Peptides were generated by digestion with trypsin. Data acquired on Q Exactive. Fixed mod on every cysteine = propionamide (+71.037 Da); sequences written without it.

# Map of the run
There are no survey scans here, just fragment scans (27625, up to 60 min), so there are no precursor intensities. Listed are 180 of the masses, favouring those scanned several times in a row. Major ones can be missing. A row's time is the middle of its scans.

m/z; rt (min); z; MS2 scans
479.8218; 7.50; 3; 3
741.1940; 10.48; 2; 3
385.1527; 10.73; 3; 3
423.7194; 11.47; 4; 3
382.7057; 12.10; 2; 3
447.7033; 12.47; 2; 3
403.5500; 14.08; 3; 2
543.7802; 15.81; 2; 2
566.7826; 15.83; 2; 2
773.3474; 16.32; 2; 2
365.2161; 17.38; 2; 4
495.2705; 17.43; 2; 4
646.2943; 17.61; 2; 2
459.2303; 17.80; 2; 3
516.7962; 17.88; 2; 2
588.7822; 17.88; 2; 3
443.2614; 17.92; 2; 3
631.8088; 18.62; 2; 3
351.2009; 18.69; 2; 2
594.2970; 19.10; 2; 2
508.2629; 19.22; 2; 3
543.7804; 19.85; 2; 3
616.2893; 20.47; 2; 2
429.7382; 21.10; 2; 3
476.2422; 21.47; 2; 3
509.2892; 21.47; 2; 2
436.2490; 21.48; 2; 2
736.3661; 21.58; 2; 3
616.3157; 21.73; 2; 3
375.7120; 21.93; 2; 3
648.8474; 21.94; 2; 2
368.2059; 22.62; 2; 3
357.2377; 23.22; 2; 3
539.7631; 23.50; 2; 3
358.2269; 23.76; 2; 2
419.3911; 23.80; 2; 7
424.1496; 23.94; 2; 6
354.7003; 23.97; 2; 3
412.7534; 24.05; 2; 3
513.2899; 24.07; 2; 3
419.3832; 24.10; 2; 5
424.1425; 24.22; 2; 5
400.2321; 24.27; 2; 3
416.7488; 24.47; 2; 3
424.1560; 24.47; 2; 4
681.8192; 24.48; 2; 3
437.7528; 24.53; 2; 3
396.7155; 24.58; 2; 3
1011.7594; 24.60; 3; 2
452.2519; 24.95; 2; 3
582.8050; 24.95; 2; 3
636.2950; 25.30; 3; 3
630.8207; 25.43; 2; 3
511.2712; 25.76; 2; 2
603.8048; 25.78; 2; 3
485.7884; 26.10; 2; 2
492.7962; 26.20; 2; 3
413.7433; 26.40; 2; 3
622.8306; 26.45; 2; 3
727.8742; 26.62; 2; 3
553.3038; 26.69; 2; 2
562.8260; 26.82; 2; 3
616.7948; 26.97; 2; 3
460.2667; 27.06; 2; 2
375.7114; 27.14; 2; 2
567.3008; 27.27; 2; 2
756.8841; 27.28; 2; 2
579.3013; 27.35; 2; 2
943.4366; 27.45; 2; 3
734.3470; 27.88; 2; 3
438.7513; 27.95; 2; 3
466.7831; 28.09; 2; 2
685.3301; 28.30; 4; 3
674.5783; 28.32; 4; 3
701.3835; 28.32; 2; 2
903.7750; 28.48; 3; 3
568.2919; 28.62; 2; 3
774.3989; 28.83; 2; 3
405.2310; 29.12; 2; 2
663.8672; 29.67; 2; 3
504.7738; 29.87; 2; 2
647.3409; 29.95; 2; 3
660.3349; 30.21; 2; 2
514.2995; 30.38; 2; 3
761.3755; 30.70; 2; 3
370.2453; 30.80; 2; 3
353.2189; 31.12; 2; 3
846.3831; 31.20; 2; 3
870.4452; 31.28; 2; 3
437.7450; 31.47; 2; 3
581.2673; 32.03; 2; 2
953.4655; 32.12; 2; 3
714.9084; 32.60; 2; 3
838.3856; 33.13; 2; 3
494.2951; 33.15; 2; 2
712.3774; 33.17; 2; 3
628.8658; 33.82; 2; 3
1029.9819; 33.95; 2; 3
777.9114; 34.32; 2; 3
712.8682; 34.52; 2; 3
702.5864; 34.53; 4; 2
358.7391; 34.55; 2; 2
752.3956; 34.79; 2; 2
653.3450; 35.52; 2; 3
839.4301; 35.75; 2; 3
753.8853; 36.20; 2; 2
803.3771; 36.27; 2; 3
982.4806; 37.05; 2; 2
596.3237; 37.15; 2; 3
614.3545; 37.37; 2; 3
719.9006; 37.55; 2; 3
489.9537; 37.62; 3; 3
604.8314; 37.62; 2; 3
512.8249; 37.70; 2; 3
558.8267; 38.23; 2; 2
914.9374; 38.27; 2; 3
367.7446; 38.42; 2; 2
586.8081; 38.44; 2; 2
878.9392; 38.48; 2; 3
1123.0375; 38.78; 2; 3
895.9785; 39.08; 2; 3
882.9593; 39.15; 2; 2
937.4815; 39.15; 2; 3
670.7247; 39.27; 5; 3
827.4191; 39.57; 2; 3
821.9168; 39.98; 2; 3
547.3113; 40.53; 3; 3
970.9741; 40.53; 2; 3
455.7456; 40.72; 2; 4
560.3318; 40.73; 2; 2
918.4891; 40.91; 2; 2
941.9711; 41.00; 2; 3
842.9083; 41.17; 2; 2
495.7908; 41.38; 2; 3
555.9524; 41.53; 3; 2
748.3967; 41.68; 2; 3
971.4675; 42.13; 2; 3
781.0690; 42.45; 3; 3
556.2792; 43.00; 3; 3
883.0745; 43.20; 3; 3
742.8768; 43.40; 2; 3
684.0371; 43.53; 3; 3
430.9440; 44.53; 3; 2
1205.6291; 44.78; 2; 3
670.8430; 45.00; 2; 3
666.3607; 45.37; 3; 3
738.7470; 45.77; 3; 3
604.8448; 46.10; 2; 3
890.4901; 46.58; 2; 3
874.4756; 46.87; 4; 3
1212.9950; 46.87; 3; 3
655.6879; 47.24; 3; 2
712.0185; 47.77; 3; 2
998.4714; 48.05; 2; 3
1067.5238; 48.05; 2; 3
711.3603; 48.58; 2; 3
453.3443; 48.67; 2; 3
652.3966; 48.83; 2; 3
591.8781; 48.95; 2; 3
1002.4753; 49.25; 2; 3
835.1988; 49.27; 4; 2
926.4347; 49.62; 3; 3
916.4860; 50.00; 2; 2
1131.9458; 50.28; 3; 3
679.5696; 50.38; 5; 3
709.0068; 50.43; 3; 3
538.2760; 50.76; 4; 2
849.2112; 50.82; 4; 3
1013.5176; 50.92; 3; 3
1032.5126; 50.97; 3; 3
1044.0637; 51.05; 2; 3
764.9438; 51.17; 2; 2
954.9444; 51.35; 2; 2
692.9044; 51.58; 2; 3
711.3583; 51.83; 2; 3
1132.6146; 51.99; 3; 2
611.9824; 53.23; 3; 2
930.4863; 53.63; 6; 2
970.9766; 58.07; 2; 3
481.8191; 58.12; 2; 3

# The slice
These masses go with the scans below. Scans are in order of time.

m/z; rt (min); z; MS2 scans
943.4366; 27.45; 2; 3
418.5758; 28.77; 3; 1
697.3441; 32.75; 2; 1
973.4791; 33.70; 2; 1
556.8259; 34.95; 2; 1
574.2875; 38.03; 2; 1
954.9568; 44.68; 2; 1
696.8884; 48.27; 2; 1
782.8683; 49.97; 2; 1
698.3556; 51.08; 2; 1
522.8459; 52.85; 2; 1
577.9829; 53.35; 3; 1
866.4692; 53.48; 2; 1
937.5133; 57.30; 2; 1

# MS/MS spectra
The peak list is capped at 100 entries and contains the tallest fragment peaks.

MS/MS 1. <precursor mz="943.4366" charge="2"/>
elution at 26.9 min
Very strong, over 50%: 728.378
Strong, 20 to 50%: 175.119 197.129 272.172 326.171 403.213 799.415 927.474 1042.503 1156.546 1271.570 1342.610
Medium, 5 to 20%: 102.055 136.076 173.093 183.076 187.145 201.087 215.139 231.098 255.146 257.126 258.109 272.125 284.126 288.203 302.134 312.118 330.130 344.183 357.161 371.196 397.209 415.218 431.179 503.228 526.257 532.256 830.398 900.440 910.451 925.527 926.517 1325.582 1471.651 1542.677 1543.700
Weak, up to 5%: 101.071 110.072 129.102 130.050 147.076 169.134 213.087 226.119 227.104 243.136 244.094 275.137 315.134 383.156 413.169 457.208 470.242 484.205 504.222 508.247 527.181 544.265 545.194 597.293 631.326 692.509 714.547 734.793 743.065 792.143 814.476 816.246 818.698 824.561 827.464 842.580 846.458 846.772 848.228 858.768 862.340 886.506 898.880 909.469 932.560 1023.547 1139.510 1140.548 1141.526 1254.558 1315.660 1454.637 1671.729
Matches:
- LTEAEADNDQAPVEMPR | firm, 99%
Matched peaks: Imm-Q = 101.071; Imm-E = 102.055; int EA-CO = 173.093; y1 = 175.119; int EA-H2O = 183.076; a2 = 187.145; b2-H2O = 197.129; int EA = 201.087; int TE-H2O = 213.087; b2 = 215.139; int TE = 231.098; int DQ = 244.094; y2-NH3 = 255.146; int AEA = 272.125; y2 = 272.172; int TEA-H2O = 284.126; int TEA = 302.134; int EAE-H2O = 312.118; b3-H2O = 326.171; int EAE = 330.130; b3 = 344.183; b4-H2O = 397.209; y3 = 403.213; b4 = 415.218; int TEAE = 431.179; b5-H2O = 526.257; y4 = 532.256; b5 = 544.265; b6-H2O = 597.293; y5 = 631.326; y6 = 728.378; y7 = 799.415; y8-H2O = 909.469; y8-NH3 = 910.451; y8 = 927.474; y9 = 1042.503; y10-NH3 = 1139.510; y10 = 1156.546; y11 = 1271.570; y12-NH3 = 1325.582; y12 = 1342.610; y13-NH3 = 1454.637; y13 = 1471.651; y14 = 1542.677; y15 = 1671.729

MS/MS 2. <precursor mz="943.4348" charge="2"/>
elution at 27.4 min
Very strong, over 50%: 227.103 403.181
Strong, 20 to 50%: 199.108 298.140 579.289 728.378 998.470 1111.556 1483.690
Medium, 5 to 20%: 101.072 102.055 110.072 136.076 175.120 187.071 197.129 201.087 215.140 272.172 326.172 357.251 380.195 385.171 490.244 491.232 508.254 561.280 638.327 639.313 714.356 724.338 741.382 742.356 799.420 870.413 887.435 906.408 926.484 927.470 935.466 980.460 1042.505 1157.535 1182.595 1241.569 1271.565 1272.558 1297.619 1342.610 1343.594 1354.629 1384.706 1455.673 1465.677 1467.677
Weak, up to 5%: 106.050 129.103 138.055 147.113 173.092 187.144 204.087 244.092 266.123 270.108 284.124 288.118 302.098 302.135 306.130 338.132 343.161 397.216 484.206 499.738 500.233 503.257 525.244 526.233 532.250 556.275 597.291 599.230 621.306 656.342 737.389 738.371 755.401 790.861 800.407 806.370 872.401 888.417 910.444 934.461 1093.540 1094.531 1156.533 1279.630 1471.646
Same precursor as scan 1. Recurring here: that scan's y6, y7, y8, y9, y10, y11, y12 and y13.
Matches:
- LTEAEADNDQAPVEMPR | firm, 99%
Matched peaks: Imm-Q = 101.072; Imm-E = 102.055; y1 = 175.120; a2 = 187.144; b2-H2O = 197.129; b2 = 215.140; y2 = 272.172; b3-H2O = 326.172; y4 = 532.250; b6-H2O = 597.291; y6 = 728.378; y7 = 799.420; y8-NH3 = 910.444; y8 = 927.470; y9 = 1042.505; y10 = 1156.533; y11 = 1271.565; y11 M+1 = 1272.558; y12 = 1342.610; b13 = 1354.629; y13 = 1471.646

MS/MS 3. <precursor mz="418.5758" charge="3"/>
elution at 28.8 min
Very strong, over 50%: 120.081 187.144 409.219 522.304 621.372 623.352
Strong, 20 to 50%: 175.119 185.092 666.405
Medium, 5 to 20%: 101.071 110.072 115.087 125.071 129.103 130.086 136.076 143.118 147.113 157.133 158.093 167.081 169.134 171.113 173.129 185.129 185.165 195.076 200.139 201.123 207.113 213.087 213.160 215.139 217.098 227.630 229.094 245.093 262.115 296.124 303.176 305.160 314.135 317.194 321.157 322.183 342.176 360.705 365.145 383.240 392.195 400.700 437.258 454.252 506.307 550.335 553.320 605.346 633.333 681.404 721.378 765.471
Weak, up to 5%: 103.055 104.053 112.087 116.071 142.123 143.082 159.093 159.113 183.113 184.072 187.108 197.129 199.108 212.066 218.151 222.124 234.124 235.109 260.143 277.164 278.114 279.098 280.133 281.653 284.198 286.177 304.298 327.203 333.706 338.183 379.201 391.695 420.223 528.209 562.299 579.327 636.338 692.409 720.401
Matches:
- FNNLVLVHAAR | firm, 99%
Matched peaks: Imm-H = 110.072; Imm-R-NH3 = 112.087; Imm-F = 120.081; y1-NH3 = 158.093; y1 = 175.119; y4++ = 227.630; a2 = 234.124; b2-NH3 = 245.093; y5++ = 277.164; y3 = 317.194; int NLV = 327.203; y6++ = 333.706; int NNL = 342.176; y7++ = 383.240; y4 = 454.252; y5 = 553.320; y6 = 666.405; y7 = 765.471
Likely also present: DPTLSFR, charge 2, m/z 418.22; its peaks: b2 = 213.087; b3 = 314.135; y3 = 409.219; y4 = 522.304; y5 = 623.352; y6 = 720.401

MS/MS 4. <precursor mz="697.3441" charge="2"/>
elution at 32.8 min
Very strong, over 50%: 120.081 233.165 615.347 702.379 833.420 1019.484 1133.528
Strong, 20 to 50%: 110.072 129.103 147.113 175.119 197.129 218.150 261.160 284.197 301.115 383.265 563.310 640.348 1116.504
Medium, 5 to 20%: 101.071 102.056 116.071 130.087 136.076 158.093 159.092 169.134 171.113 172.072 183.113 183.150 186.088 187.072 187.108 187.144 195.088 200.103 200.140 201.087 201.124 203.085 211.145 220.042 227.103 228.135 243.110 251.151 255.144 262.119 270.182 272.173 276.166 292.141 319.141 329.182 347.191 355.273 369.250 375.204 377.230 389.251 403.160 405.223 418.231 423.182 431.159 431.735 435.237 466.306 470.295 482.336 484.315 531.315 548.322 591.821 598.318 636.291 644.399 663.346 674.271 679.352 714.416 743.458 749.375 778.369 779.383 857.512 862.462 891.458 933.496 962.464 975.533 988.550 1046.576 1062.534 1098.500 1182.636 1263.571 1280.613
Matches:
- LFNGEMSPEITR | firm, 99%
Matched peaks: Imm-E = 102.056; Imm-F = 120.081; y1-NH3 = 158.093; int NG = 172.072; y1 = 175.119; int GE = 187.072; int PE = 227.103; a2 = 233.165; b2 = 261.160; int FN = 262.119; y2 = 276.166; int NGE = 301.115; int FNG = 319.141; b3 = 375.204; y3 = 389.251; y5-NH3 = 598.318; y5 = 615.347; y6 = 702.379; y7 = 833.420; y8 = 962.464; y9 = 1019.484; y10-NH3 = 1116.504; y10 = 1133.528; y11-NH3 = 1263.571

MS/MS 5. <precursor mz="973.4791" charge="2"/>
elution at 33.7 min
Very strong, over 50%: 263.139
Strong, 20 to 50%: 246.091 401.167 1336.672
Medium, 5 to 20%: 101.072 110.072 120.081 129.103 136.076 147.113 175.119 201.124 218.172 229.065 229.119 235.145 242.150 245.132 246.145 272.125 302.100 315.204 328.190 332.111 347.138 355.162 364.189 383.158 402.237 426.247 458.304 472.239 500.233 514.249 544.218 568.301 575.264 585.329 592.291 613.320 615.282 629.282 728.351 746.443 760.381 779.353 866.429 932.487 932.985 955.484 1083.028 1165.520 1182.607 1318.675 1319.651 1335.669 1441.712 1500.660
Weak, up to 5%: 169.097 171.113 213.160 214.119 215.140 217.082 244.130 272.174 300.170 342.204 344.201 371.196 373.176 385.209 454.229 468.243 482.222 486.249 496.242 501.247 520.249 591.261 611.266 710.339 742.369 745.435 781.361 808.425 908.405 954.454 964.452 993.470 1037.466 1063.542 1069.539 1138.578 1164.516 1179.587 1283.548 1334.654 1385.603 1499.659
Matches: none found

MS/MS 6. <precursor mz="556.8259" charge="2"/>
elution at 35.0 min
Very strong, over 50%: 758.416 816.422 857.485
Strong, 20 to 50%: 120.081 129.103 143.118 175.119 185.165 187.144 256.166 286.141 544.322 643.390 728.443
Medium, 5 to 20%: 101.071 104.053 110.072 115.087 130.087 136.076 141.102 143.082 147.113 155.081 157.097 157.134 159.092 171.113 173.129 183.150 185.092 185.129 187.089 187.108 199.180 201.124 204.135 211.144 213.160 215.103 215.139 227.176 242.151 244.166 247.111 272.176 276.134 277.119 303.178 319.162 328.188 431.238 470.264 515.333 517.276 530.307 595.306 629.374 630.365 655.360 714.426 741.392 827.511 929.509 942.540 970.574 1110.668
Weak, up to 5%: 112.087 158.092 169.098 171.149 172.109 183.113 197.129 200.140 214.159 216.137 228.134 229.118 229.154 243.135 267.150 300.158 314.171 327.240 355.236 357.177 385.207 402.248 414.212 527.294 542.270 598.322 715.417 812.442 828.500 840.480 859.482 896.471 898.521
Matches:
- AALVDVLQQR | firm, 99%
Matched peaks: Imm-Q = 101.071; Imm-R-NH3 = 112.087; a2 = 115.087; b2 = 143.082; y1-NH3 = 158.092; y1 = 175.119; b3 = 256.166; y2 = 303.178; int VDV = 314.171; a4 = 327.240; int LVD = 328.188; b4 = 355.236; y3-NH3 = 414.212; y3 = 431.238; b5 = 470.264; y4-NH3 = 527.294; y4 = 544.322; y5 = 643.390; y6-NH3 = 741.392; y6 = 758.416; y7 = 857.485; y8 = 970.574

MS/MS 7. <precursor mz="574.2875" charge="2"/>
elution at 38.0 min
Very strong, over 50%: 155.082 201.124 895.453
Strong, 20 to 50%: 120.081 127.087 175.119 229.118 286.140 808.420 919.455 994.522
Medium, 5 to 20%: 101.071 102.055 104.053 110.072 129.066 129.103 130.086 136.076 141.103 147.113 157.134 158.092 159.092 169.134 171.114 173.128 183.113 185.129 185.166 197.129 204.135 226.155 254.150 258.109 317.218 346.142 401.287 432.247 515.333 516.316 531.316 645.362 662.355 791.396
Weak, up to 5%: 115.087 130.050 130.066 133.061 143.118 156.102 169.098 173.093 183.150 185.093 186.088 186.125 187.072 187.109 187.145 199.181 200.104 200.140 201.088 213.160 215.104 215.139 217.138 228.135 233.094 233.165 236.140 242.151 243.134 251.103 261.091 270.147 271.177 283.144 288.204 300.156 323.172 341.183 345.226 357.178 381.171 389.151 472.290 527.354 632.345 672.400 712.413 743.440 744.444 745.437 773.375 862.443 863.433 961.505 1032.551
Matches:
- DLGAEMVDLGK | firm, 99%
Matched peaks: Imm-E = 102.055; Imm-M = 104.053; y1-H2O = 129.103; y1-NH3 = 130.086; y1 = 147.113; y2-H2O = 186.125; y2-NH3 = 187.109; a2 = 201.124; y2 = 204.135; b2 = 229.118; int LGA = 242.151; int GAE = 258.109; b3 = 286.140; y3 = 317.218; y6-NH3++ = 323.172; int MVD = 346.142; b4 = 357.178; int GAEM = 389.151; y4 = 432.247; y5 = 531.316; y6 = 662.355; y7 = 791.396; y8 = 862.443; y9 = 919.455; y10 = 1032.551

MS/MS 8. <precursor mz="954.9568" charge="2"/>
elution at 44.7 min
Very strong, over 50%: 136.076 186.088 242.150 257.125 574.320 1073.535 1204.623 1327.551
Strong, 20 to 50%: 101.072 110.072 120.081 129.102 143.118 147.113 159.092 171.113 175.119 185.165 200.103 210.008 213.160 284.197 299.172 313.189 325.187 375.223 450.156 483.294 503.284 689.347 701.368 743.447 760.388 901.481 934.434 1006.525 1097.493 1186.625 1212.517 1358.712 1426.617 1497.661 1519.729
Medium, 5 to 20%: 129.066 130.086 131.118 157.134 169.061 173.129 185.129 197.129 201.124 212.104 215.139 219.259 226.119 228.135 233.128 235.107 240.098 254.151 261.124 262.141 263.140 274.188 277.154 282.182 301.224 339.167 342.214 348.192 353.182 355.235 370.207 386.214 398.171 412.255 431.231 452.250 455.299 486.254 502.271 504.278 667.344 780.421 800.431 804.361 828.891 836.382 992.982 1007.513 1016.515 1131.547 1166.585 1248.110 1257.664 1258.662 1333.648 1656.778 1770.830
Matches:
- GLLQAVDDYCADAQLDK | firm, 99%
Matched peaks: Imm-Q = 101.072; y1-H2O = 129.102; y1-NH3 = 130.086; Imm-Y = 136.076; a2 = 143.118; y1 = 147.113; b2 = 171.113; y2 = 262.141; b3 = 284.197; int QAV = 299.172; int LQA = 313.189; int LLQ = 355.235; y3 = 375.223; b4 = 412.255; a5 = 455.299; b5 = 483.294; y4-NH3 = 486.254; y4 = 503.284; y5 = 574.320; y6 = 689.347; y7 = 760.388; y14-H2O++ = 804.361; y8 = 934.434; y9 = 1097.493; y10 = 1212.517; y11 = 1327.551; y12 = 1426.617; y13 = 1497.661
Likely also present: GQAIYAYITLNHGEEPTPELYTEVR, charge 3, m/z 955.48; its peaks: y1 = 175.119; b2 = 186.088; b3 = 257.125; y2 = 274.188; b4 = 370.207; y4 = 504.278; y5 = 667.344; y8 = 1006.525; y10 = 1204.623; y13 = 1519.729; y15 = 1770.830

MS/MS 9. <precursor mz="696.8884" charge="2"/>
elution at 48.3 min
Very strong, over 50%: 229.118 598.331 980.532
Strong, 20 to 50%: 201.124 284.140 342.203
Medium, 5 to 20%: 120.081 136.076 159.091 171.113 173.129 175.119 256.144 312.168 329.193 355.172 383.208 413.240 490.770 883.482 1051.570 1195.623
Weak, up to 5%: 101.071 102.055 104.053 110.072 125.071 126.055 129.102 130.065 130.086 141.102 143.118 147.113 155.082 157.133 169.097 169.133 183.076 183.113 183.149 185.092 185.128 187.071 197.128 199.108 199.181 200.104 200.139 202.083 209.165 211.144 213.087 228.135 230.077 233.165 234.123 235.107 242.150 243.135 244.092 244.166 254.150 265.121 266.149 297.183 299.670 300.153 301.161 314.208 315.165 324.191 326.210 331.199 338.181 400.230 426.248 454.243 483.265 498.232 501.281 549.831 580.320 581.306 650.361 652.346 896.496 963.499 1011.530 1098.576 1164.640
Matches:
- DLLAPWVPTAPGR | firm, 99%
Matched peaks: int AP-CO = 141.102; int PG = 155.082; int LA-CO = 157.133; Imm-W = 159.091; int AP = 169.097; int VP-CO = 169.133; int PT-CO = 171.113; y1 = 175.119; int LA = 185.128; int VP = 197.128; int PT = 199.108; a2 = 201.124; b2 = 229.118; int PW-CO = 256.144; int PW = 284.140; y6++ = 299.670; y3-NH3 = 312.168; a3 = 314.208; b3-H2O = 324.191; y3 = 329.193; b3 = 342.203; y4-NH3 = 383.208; y4 = 400.230; b4 = 413.240; int APWV = 454.243; y5-H2O = 483.265; y9++ = 490.770; y5 = 501.281; y6-H2O = 580.320; y6-NH3 = 581.306; y6 = 598.331; int PWVPTA = 652.346; y8 = 883.482; y9-NH3 = 963.499; y9 = 980.532; y10 = 1051.570

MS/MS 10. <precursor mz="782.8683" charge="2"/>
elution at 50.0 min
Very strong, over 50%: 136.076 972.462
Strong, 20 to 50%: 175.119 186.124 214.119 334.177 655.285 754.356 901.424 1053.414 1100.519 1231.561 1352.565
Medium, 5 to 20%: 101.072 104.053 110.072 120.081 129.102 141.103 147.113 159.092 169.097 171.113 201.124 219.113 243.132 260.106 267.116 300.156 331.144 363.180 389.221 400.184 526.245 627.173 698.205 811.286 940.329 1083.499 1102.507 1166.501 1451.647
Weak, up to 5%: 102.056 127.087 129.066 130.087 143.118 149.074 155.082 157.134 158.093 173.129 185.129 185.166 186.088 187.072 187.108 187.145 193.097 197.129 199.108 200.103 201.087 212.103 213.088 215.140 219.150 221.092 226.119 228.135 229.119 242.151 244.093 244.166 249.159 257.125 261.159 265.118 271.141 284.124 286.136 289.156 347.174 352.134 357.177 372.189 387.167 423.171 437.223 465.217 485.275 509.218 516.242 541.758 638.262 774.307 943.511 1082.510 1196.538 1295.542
Matches:
- LGYMQAFVEYGMR | firm, 99%
Matched peaks: Imm-Q = 101.072; Imm-E = 102.056; Imm-M = 104.053; Imm-F = 120.081; Imm-Y = 136.076; a2 = 143.118; y1-NH3 = 158.093; b2 = 171.113; y1 = 175.119; int GY-CO = 193.097; int QA = 200.103; int VE-CO = 201.124; int AF = 219.113; int GY = 221.092; int VE = 229.119; int MQ = 260.106; int MQA = 331.144; b3 = 334.177; int QAF = 347.174; int GYM = 352.134; y3 = 363.180; int YMQ = 423.171; a4 = 437.223; b4 = 465.217; y4-NH3 = 509.218; y4 = 526.245; y9-H2O++ = 541.758; y5-NH3 = 638.262; y5 = 655.285; y6 = 754.356; y7 = 901.424; y8 = 972.462; y9-H2O = 1082.510; y9-NH3 = 1083.499; y9 = 1100.519; y10 = 1231.561; y12 = 1451.647

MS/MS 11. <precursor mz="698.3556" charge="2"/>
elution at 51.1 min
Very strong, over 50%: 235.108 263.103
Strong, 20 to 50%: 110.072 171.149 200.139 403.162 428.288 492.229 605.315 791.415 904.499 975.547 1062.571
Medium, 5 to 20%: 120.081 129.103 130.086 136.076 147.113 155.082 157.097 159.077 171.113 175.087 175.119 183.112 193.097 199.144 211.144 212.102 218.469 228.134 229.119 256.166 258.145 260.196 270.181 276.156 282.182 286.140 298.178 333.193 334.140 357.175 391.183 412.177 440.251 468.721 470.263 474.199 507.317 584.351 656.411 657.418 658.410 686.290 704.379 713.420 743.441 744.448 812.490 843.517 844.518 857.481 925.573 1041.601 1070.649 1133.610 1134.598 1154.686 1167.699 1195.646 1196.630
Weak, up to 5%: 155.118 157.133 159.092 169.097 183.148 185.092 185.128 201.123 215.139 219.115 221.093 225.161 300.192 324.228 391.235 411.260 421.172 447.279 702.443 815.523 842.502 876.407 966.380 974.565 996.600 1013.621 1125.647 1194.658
Matches:
- DFASAISVLTDEK | firm, 99%
Matched peaks: Imm-F = 120.081; y1-H2O = 129.103; y1-NH3 = 130.086; y1 = 147.113; int AI-CO = 157.133; int AS = 159.077; int IS-H2O = 183.112; int AI = 185.128; int IS = 201.123; int LT = 215.139; int FA = 219.115; a2 = 235.108; y2-H2O = 258.145; b2 = 263.103; y2 = 276.156; int ISV-H2O = 282.182; int ISV = 300.192; b3 = 334.140; y3 = 391.183; b4-H2O = 403.162; b4 = 421.172; b5-H2O = 474.199; y4 = 492.229; y5 = 605.315; y6 = 704.379; y7 = 791.415; y8 = 904.499; y10 = 1062.571; y11 = 1133.610

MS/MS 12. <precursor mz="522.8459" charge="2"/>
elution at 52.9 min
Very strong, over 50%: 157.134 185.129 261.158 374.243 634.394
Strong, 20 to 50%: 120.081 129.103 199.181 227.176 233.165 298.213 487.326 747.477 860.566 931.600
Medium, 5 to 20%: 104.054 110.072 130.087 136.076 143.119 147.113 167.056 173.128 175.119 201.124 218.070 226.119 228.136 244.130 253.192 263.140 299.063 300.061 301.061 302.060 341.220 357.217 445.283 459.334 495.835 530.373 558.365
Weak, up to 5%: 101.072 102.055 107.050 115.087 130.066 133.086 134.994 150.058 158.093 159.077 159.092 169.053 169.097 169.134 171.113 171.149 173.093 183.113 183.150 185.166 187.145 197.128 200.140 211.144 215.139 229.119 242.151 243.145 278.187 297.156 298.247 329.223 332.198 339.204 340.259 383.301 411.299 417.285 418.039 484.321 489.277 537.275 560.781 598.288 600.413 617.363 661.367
Matches:
- IALIFLLNK | firm, 99%
Matched peaks: Imm-F = 120.081; y1-H2O = 129.103; y1-NH3 = 130.087; y1 = 147.113; a2 = 157.134; b2 = 185.129; int LI-CO = 199.181; int LN-CO = 200.140; int LI = 227.176; int LN = 228.136; y2-H2O = 243.145; y2-NH3 = 244.130; y2 = 261.158; b3 = 298.213; int LLN = 341.220; y3-NH3 = 357.217; y3 = 374.243; a4 = 383.301; b4 = 411.299; int ALIF = 445.283; y4 = 487.326; a5 = 530.373; b5 = 558.365; y5-NH3 = 617.363; y5 = 634.394; y6 = 747.477; y7 = 860.566; y8 = 931.600

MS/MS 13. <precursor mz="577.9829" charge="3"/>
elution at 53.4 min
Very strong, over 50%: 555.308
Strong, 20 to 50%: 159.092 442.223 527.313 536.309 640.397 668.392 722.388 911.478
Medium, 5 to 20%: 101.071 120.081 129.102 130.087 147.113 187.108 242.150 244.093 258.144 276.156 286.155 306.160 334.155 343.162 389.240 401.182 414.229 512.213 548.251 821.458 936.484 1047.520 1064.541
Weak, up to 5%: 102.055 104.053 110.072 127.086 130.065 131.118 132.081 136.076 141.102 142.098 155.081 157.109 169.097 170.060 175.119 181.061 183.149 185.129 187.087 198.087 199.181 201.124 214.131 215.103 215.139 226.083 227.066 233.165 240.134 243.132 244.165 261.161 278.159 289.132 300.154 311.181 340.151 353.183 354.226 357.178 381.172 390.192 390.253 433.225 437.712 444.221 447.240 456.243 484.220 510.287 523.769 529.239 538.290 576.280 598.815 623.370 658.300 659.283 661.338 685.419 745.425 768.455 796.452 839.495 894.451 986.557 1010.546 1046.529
Matches:
- RGPMLLQDVWFLEK | firm, 99%
Matched peaks: Imm-Q = 101.071; Imm-E = 102.055; Imm-M = 104.053; Imm-F = 120.081; int GP-CO = 127.086; y1-H2O = 129.102; y1-NH3 = 130.087; y1 = 147.113; int GP = 155.081; Imm-W = 159.092; int DV-CO = 187.108; b2 = 214.131; int DV = 215.103; int LE-CO = 215.139; int FL-CO = 233.165; int LQ = 242.150; int LE = 243.132; int QD = 244.093; y2-H2O = 258.144; int FL = 261.161; y2 = 276.156; b5++ = 278.159; int VW = 286.155; int WF-CO = 306.160; b3 = 311.181; int WF = 334.155; int QDV = 343.162; y5-NH3++ = 353.183; int LQD = 357.178; y3 = 389.240; int DVW = 401.182; a4 = 414.229; int VWF = 433.225; b4 = 442.223; b8-H2O++ = 447.240; b8++ = 456.243; y8-H2O++ = 523.769; a5 = 527.313; int QDVW = 529.239; y4 = 536.309; int DVWF = 548.251; b5 = 555.308; int WFLE = 576.280; b10++ = 598.815; a6 = 640.397; b6 = 668.392; y5 = 722.388; a7 = 768.455; b7 = 796.452; y6 = 821.458; b8-NH3 = 894.451; b8 = 911.478; y7 = 936.484; b9 = 1010.546; y8-H2O = 1046.529; y8-NH3 = 1047.520; y8 = 1064.541

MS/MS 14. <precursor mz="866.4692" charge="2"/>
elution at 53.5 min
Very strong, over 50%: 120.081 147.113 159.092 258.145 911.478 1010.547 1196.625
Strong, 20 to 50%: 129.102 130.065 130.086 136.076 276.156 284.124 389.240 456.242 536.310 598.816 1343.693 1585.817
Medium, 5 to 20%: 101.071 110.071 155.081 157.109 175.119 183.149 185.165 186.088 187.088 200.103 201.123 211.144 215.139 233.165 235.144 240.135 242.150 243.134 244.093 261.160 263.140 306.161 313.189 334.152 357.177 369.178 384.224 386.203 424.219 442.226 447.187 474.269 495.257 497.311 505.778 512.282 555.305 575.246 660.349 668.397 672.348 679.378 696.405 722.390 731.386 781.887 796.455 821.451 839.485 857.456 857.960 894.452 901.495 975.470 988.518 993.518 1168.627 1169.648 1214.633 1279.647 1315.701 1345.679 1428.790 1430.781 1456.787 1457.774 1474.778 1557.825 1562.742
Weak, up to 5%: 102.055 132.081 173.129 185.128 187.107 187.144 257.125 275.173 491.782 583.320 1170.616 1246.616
The same neutral mass as scan 13, in a different charge state and at about the same time. Shared peaks include scan 13's b9, b10++, y1, y2, y3, y4, y5 and y6.
Matches:
- RGPMLLQDVWFLEK | firm, 99%
Matched peaks: Imm-Q = 101.071; Imm-E = 102.055; Imm-F = 120.081; y1-H2O = 129.102; y1-NH3 = 130.086; y1 = 147.113; int GP = 155.081; Imm-W = 159.092; int LE-CO = 215.139; int FL-CO = 233.165; int LQ = 242.150; int LE = 243.134; int QD = 244.093; y2-H2O = 258.145; int FL = 261.160; y2 = 276.156; int LQD = 357.177; y3 = 389.240; b4-H2O = 424.219; b4 = 442.226; b8++ = 456.242; b9++ = 505.778; y4 = 536.310; b5 = 555.305; b10++ = 598.816; b6 = 668.397; b11++ = 672.348; y5 = 722.390; b7 = 796.455; y6 = 821.451; prec-H2O++ = 857.456; prec-NH3++ = 857.960; b8-NH3 = 894.452; b8 = 911.478; b9-NH3 = 993.518; b9 = 1010.547; a10 = 1168.627; b10 = 1196.625; a11 = 1315.701; b11 = 1343.693; a12 = 1428.790; b12 = 1456.787; y13-H2O = 1557.825; b13 = 1585.817

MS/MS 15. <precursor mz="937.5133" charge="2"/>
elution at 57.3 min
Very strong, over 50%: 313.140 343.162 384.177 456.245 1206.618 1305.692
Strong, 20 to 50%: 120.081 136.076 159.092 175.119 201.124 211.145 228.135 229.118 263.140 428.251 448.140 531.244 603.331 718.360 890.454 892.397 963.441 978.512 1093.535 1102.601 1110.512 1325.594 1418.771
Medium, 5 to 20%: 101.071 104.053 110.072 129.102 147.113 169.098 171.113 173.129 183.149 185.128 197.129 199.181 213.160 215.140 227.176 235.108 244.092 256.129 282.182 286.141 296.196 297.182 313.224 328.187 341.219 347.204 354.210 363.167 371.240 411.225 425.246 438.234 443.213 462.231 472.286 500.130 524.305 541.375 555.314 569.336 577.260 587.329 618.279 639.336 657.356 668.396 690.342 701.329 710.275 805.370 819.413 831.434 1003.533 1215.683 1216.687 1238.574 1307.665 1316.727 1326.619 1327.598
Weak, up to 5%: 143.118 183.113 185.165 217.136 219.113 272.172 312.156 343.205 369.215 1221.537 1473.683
Matches:
- DLGGLIVIDFIDMTPVR | firm, 99%
Matched peaks: Imm-M = 104.053; Imm-F = 120.081; y1 = 175.119; a2 = 201.124; int LGG = 228.135; b2 = 229.118; b3 = 286.141; int VID = 328.187; int LGGL = 341.219; b4 = 343.162; y3-NH3 = 354.210; y3 = 371.240; a5 = 428.251; b5-H2O = 438.234; b5 = 456.245; y4 = 472.286; b6 = 569.336; y5 = 603.331; b7 = 668.396; y6-NH3 = 701.329; y6 = 718.360; y7 = 831.434; y8 = 978.512; y9 = 1093.535; y10 = 1206.618; y11 = 1305.692; y12 = 1418.771

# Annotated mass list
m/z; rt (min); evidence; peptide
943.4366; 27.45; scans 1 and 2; LTEAEADNDQAPVEMPR
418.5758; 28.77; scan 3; FNNLVLVHAAR
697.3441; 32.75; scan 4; LFNGEMSPEITR
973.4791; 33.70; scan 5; unknown
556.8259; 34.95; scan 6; AALVDVLQQR
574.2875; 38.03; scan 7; DLGAEMVDLGK
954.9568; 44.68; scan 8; GLLQAVDDYCADAQLDK
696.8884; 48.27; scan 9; DLLAPWVPTAPGR
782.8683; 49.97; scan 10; LGYMQAFVEYGMR
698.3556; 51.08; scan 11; DFASAISVLTDEK
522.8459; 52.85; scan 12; IALIFLLNK
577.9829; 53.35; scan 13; RGPMLLQDVWFLEK
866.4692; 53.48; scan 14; RGPMLLQDVWFLEK
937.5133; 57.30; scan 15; DLGGLIVIDFIDMTPVR